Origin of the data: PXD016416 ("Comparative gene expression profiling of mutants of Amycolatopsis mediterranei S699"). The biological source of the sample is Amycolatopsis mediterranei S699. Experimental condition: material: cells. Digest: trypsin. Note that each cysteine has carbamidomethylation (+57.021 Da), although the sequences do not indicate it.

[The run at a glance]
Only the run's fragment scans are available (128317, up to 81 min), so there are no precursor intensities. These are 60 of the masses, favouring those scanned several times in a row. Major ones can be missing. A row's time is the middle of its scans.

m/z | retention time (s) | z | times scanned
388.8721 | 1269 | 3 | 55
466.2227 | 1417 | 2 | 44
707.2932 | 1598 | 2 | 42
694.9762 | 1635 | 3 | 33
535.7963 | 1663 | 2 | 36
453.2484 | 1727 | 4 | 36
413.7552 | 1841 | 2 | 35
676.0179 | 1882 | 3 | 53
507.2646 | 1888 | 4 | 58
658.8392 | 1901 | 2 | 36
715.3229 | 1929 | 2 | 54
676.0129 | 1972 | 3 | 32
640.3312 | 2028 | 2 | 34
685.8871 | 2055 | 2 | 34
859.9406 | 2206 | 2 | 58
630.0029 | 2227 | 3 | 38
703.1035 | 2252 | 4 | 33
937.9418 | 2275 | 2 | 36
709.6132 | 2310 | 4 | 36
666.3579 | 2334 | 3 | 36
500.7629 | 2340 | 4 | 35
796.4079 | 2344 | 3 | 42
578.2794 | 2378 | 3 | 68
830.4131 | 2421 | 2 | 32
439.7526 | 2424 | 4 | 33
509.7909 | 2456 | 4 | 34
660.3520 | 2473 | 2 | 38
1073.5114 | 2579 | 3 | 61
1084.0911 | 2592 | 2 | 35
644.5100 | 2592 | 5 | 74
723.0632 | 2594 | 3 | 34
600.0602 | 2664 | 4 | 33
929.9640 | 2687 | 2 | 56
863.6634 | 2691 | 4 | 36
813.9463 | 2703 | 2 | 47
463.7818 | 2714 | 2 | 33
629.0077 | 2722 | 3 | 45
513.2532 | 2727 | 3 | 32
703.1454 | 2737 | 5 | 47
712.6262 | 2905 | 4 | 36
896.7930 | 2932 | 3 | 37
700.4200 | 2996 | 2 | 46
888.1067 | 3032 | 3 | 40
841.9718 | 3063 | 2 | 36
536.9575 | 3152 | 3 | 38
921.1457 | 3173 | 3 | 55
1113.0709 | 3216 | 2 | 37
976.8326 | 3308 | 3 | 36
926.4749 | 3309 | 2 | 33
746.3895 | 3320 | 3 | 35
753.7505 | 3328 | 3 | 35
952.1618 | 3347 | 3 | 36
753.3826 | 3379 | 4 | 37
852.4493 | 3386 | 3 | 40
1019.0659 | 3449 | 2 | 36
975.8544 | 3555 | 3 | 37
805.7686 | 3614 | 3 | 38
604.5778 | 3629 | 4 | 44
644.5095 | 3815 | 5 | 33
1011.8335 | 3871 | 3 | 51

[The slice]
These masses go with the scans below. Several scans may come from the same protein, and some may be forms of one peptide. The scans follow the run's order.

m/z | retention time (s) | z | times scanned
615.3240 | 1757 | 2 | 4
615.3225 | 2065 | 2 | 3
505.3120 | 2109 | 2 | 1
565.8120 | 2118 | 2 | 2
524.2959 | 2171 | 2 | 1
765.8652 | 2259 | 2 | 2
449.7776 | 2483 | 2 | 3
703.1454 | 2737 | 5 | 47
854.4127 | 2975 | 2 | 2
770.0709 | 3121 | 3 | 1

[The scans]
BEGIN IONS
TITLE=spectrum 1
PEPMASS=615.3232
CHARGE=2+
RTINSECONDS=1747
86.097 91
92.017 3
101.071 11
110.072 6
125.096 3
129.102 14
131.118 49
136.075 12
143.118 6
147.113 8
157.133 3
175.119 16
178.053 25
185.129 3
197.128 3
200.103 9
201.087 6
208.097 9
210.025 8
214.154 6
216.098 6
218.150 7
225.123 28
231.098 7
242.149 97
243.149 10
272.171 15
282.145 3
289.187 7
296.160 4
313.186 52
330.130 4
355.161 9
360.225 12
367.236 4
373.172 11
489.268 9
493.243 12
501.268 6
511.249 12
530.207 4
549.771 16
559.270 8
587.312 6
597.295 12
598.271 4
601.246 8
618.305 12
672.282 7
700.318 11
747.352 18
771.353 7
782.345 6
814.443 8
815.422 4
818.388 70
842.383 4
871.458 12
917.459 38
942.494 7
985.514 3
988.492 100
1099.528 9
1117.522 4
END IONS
Peaks accounted for: 86.097 [Imm-L/I] | 101.071 [Imm-Q] | 129.102 [y1-H2O] | 147.113 [y1] | 200.103 [internal QA] | 201.087 [internal AE] | 214.154 [a2] | 218.150 [y2] | 225.123 [b2-NH3] | 242.149 [b2] | 289.187 [y3] | 296.160 [b3-NH3] | 313.186 [b3] | 330.130 [internal AEE] | 360.225 [y4] | 489.268 [y5] | 549.771 [y11-H2O²⁺] | 618.305 [y6] | 747.352 [y7] | 818.388 [y8] | 917.459 [y9] | 988.492 [y10] | 1099.528 [y11-NH3]
Possible sequences: {"LQAVAEEEAAAK": "firm"}
From: Peptide chain release factor 1 (prfA, A0A9R0UD41)

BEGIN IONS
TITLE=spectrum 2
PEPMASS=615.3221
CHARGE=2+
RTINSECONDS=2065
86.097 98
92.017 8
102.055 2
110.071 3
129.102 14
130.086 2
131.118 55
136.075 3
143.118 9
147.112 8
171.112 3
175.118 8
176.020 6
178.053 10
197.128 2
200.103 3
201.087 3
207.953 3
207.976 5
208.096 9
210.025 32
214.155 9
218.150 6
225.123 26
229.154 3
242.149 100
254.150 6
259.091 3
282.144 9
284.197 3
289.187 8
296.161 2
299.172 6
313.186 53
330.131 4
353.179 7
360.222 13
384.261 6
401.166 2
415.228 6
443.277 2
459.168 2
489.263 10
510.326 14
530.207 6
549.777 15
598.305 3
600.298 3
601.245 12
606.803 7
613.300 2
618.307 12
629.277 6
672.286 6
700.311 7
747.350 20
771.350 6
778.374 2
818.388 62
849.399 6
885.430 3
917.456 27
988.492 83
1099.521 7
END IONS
The same precursor as scan 1, but 5 min later. Recurring here: scan 1's y3, y4, y5, y6, y7, y8, y9 and y10.
Peaks accounted for: 86.097 [Imm-L/I] | 102.055 [Imm-E] | 129.102 [y1-H2O] | 130.086 [y1-NH3] | 143.118 [internal AV-CO] | 147.112 [y1] | 171.112 [internal AV] | 200.103 [internal QA] | 201.087 [internal AE] | 214.155 [a2] | 218.150 [y2] | 225.123 [b2-NH3] | 242.149 [b2] | 259.091 [internal EE] | 289.187 [y3] | 296.161 [b3-NH3] | 299.172 [internal QAV] | 313.186 [b3] | 330.131 [internal AEE] | 360.222 [y4] | 401.166 [internal EEAA] | 459.168 [internal AEEE] | 489.263 [y5] | 549.777 [y11-H2O²⁺] | 600.298 [y6-H2O] | 606.803 [parent-NH3²⁺] | 618.307 [y6] | 747.350 [y7] | 818.388 [y8] | 917.456 [y9] | 988.492 [y10] | 1099.521 [y11-NH3]
Possible sequences: {"LQAVAEEEAAAK": "firm"}
From: Peptide chain release factor 1 (prfA, A0A9R0UD41)

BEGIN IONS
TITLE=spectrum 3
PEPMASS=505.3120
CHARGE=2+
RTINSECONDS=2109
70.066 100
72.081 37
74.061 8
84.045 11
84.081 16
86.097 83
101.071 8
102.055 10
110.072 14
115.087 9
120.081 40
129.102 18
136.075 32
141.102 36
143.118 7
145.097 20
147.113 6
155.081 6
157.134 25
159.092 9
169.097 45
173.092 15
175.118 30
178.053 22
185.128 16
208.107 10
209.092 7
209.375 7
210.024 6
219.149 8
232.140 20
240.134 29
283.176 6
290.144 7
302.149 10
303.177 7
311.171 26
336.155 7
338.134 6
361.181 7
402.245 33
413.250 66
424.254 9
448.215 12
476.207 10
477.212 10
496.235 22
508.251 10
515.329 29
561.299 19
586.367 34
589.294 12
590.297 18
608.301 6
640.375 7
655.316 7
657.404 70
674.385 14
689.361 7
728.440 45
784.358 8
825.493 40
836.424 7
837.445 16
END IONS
Peaks accounted for: 70.066 [Imm-P] | 72.081 [Imm-V] | 86.097 [Imm-L/I] | 141.102 [internal AP-CO] | 157.134 [a2] | 169.097 [internal AP] | 175.118 [y1] | 185.128 [b2] | 232.140 [y2] | 240.134 [internal APA] | 303.177 [y3] | 311.171 [internal APAA] | 402.245 [y4] | 413.250 [y9²⁺] | 424.254 [b5] | 515.329 [y5] | 586.367 [y6] | 640.375 [y7-NH3] | 657.404 [y7] | 728.440 [y8] | 825.493 [y9]
Possible sequences: {"IAPAAAIVAGR": "firm"}
From: Phosphoenolpyruvate-protein phosphotransferase (RAM_47770, A0A9R0PBS9)
Further peaks fit a co-eluting peptide: TAYLLTGDR [z=2] - 173.092 [b2] | 290.144 [y2] | 336.155 [b3] | 448.215 [y4] | 561.299 [y5] | 674.385 [y6] | 837.445 [y7]

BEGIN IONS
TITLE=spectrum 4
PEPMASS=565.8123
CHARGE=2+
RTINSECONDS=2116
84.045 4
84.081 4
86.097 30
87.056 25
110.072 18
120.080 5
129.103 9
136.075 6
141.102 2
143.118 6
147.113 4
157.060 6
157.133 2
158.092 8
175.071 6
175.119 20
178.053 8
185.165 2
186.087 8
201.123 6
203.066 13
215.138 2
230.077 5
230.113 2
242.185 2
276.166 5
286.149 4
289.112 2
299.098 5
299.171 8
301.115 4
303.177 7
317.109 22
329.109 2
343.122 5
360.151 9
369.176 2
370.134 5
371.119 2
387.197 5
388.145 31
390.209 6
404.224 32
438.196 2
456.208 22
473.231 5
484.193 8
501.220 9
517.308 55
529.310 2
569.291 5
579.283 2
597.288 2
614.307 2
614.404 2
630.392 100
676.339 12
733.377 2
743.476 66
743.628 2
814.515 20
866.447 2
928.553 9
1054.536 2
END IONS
Peaks accounted for: 84.045 [Imm-Q-NH3] | 86.097 [Imm-L/I] | 87.056 [Imm-N] | 158.092 [y1-NH3] | 175.071 [a2] | 175.119 [y1] | 186.087 [internal NA] | 203.066 [b2] | 215.138 [internal IT] | 230.077 [internal DN] | 230.113 [internal TQ] | 286.149 [y2-NH3] | 289.112 [a3] | 299.098 [b3-H2O] | 299.171 [internal NAL] | 301.115 [internal DNA] | 303.177 [y2] | 317.109 [b3] | 360.151 [a4] | 370.134 [b4-H2O] | 371.119 [b4-NH3] | 387.197 [y3-NH3] | 388.145 [b4] | 404.224 [y3] | 517.308 [y4] | 597.288 [b6-NH3] | 630.392 [y5] | 743.476 [y6] | 814.515 [y7] | 928.553 [y8]
Possible sequences: {"SDNALLITQR": "firm"}
From: Isopentenyl-diphosphate Delta-isomerase (idi, A0A9R0UE79)

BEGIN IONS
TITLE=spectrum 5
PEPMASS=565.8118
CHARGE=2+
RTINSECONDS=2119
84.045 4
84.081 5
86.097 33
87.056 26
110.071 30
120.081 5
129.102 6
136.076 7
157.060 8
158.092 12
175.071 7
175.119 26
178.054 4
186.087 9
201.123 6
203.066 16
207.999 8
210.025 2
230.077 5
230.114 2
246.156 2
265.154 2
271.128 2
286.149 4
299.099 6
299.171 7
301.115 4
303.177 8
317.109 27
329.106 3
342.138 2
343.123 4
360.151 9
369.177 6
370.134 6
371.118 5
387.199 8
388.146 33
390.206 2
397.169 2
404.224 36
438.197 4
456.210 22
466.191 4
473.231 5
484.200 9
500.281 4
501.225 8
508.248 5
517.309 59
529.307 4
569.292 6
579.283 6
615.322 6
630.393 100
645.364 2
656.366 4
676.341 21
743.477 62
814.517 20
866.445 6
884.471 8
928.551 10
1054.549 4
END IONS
The same precursor as scan 4 and at about the same time. Shared peaks include scan 4's y1, y2, y3, y4, y5, y6, y7 and y8.
Peaks accounted for: 84.045 [Imm-Q-NH3] | 86.097 [Imm-L/I] | 87.056 [Imm-N] | 158.092 [y1-NH3] | 175.071 [a2] | 175.119 [y1] | 186.087 [internal NA] | 203.066 [b2] | 230.077 [internal DN] | 230.114 [internal TQ] | 286.149 [y2-NH3] | 299.099 [b3-H2O] | 299.171 [internal NAL] | 301.115 [internal DNA] | 303.177 [y2] | 317.109 [b3] | 360.151 [a4] | 370.134 [b4-H2O] | 371.118 [b4-NH3] | 387.199 [y3-NH3] | 388.146 [b4] | 404.224 [y3] | 473.231 [a5] | 484.200 [b5-NH3] | 500.281 [y4-NH3] | 501.225 [b5] | 517.309 [y4] | 630.393 [y5] | 743.477 [y6] | 814.517 [y7] | 928.551 [y8]
Possible sequences: {"SDNALLITQR": "firm"}
From: Isopentenyl-diphosphate Delta-isomerase (idi, A0A9R0UE79)

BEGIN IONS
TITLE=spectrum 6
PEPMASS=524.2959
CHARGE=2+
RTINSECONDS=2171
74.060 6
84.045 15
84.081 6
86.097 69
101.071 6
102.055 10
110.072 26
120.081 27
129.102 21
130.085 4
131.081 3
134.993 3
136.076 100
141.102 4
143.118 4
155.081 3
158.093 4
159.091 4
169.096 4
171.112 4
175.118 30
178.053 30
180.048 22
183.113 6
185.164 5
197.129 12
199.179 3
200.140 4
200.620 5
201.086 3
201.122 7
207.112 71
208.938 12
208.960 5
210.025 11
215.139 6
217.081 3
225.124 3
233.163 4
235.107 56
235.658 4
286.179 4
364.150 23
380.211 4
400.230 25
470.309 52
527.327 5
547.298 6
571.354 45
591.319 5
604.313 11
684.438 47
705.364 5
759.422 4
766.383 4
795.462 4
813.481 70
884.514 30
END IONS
Peaks accounted for: 74.060 [Imm-T] | 84.045 [Imm-E-H2O] | 86.097 [Imm-L/I] | 102.055 [Imm-E] | 136.076 [Imm-Y] | 158.093 [y1-NH3] | 175.118 [y1] | 197.129 [internal PV] | 201.086 [internal AE] | 207.112 [a2] | 215.139 [internal LT] | 235.107 [b2] | 235.658 [y4²⁺] | 286.179 [y5²⁺] | 364.150 [b3] | 470.309 [y4] | 571.354 [y5] | 684.438 [y6] | 795.462 [y7-H2O] | 813.481 [y7] | 884.514 [y8]
Possible sequences: {"YAELTPVVR": "firm"}
From: Peptide chain release factor 1 (prfA, A0A9R0UD41)

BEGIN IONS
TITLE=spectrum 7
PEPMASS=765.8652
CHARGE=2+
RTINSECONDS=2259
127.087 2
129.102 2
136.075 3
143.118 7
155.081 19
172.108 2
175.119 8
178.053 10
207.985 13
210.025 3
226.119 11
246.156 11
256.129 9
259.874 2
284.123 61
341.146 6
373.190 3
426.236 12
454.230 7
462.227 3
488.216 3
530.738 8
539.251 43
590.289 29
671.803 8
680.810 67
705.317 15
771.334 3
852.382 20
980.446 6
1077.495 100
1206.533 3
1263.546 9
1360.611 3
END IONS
Peaks accounted for: 127.087 [internal PG-CO] | 143.118 [a2] | 155.081 [internal PG] | 175.119 [y1] | 226.119 [internal PQ] | 246.156 [y2] | 284.123 [internal PGE] | 426.236 [a5] | 454.230 [b5] | 462.227 [y4] | 488.216 [internal PQFD] | 530.738 [y10-NH3²⁺] | 539.251 [y10²⁺] | 590.289 [y6] | 671.803 [y13-H2O²⁺] | 680.810 [y13²⁺] | 705.317 [y7] | 852.382 [y8] | 980.446 [y9] | 1077.495 [y10] | 1206.533 [y11] | 1360.611 [y13]
Possible sequences: {"GLPGEPQFDGASEAR": "firm"}
From: Exodeoxyribonuclease III (RAM_14110, A0A9R0U891)

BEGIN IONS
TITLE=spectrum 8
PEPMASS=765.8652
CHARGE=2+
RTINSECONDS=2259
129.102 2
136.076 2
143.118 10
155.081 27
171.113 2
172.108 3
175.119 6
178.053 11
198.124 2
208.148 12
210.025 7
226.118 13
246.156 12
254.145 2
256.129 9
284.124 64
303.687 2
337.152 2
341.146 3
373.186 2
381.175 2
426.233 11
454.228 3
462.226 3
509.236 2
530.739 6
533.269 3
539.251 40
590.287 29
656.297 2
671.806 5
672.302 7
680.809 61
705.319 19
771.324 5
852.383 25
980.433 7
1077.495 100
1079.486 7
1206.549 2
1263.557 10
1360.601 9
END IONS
The same precursor as scan 7 and at about the same time. The peaks in common include that scan's y7, y8, y9, y10, y10²⁺, y11, y13 and y13²⁺.
Peaks accounted for: 143.118 [a2] | 155.081 [internal PG] | 171.113 [b2] | 175.119 [y1] | 198.124 [internal PQ-CO] | 226.118 [internal PQ] | 246.156 [y2] | 284.124 [internal PGE] | 373.186 [internal PQF] | 381.175 [internal PGEP] | 426.233 [a5] | 454.228 [b5] | 462.226 [y4] | 509.236 [internal PGEPQ] | 530.739 [y10-NH3²⁺] | 533.269 [y5] | 539.251 [y10²⁺] | 590.287 [y6] | 671.806 [y13-H2O²⁺] | 672.302 [y13-NH3²⁺] | 680.809 [y13²⁺] | 705.319 [y7] | 852.383 [y8] | 980.433 [y9] | 1077.495 [y10] | 1206.549 [y11] | 1263.557 [y12] | 1360.601 [y13]
Possible sequences: {"GLPGEPQFDGASEAR": "firm"}
From: Exodeoxyribonuclease III (RAM_14110, A0A9R0U891)

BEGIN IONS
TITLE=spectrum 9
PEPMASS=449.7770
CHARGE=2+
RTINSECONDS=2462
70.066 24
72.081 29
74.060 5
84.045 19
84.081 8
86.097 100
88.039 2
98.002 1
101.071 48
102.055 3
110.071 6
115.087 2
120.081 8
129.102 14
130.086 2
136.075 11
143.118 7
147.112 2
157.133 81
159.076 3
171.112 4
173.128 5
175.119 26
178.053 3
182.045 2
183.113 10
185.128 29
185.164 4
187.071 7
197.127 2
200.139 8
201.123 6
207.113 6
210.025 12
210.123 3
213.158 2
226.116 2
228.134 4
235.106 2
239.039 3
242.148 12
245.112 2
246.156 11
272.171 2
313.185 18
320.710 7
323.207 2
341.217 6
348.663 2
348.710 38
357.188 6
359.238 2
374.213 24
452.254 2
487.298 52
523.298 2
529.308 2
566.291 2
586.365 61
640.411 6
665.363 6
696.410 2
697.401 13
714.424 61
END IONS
Peaks accounted for: 72.081 [Imm-V] | 84.045 [Imm-Q-NH3] | 86.097 [Imm-L/I] | 101.071 [Imm-Q] | 157.133 [a2] | 175.119 [y1] | 185.128 [b2] | 185.164 [internal VL-CO] | 200.139 [internal QV-CO] | 213.158 [internal VL] | 228.134 [internal QV] | 242.148 [internal LQ] | 246.156 [y2] | 313.185 [b3] | 341.217 [internal LQV] | 357.188 [y3-NH3] | 374.213 [y3] | 487.298 [y4] | 586.365 [y5] | 697.401 [y6-NH3] | 714.424 [y6]
Possible sequences: {"ALQVLQAR": "firm"}
From: Peptide chain release factor 1 (prfA, A0A9R0UD41)

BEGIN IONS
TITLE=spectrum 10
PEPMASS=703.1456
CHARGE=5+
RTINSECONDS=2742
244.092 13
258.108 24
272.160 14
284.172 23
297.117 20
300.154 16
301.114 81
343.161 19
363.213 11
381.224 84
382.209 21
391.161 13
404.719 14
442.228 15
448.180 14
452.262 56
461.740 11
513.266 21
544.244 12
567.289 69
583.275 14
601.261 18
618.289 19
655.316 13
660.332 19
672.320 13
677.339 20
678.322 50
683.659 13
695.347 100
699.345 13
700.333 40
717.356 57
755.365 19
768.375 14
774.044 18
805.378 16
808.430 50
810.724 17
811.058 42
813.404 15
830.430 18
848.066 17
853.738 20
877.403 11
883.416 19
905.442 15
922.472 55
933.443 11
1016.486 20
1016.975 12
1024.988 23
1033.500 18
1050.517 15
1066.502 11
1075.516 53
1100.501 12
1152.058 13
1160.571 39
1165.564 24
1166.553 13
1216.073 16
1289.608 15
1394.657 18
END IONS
Peaks accounted for: -
Possible sequences: no reliable match

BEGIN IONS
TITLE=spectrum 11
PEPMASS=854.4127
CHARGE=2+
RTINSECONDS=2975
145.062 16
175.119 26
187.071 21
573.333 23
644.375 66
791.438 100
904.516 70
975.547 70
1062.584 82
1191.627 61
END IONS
Peaks accounted for: 145.062 [b2] | 175.119 [y1] | 187.071 [internal GE] | 573.333 [y5] | 644.375 [y6] | 791.438 [y7] | 904.516 [y8] | 975.547 [y9] | 1062.584 [y10] | 1191.627 [y11]
Possible sequences: {"SGEGGEESALFAGDLLR": "firm"}
From: Peptide chain release factor 1 (prfA, A0A9R0UD41)

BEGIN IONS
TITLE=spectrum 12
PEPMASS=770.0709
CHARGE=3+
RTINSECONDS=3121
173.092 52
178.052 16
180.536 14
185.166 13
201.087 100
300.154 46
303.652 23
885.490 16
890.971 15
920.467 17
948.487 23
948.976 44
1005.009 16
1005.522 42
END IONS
Peaks accounted for: 173.092 [a2] | 201.087 [b2] | 300.154 [b3] | 890.971 [y17²⁺] | 948.487 [y18²⁺] | 1005.009 [y19²⁺]
Possible sequences: {"AEVLDSVDSDLGGFKDVTLSIK": "tentative"}
From: Peptide chain release factor 1 (prfA, A0A9R0UD41), if the peptide is right

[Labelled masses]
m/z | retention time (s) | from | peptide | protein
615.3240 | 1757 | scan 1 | LQAVAEEEAAAK | prfA
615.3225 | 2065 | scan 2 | LQAVAEEEAAAK | prfA
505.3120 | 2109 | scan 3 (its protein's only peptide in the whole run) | IAPAAAIVAGR | Phosphoenolpyruvate-protein phosphotransferase (A0A9R0PBS9) (rests on one peptide)
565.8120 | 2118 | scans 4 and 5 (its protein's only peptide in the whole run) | SDNALLITQR | idi (rests on one peptide)
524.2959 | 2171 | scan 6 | YAELTPVVR | prfA
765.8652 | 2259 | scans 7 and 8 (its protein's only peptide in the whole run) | GLPGEPQFDGASEAR | Exodeoxyribonuclease III (A0A9R0U891) (rests on one peptide)
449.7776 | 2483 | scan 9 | ALQVLQAR | prfA
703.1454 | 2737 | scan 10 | unknown | -
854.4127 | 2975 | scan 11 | SGEGGEESALFAGDLLR | prfA
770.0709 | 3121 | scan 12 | AEVLDSVDSDLGGFKDVTLSIK (uncertain) | prfA, if the peptide is right

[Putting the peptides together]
- Scans 1, 2, 6, 9 and 11: 4 peptides of Peptide chain release factor 1 (prfA, A0A9R0UD41). These scans cover residues 39-47, 111-127 and 268-287 of its 356 residues. Scan 12 may belong here too.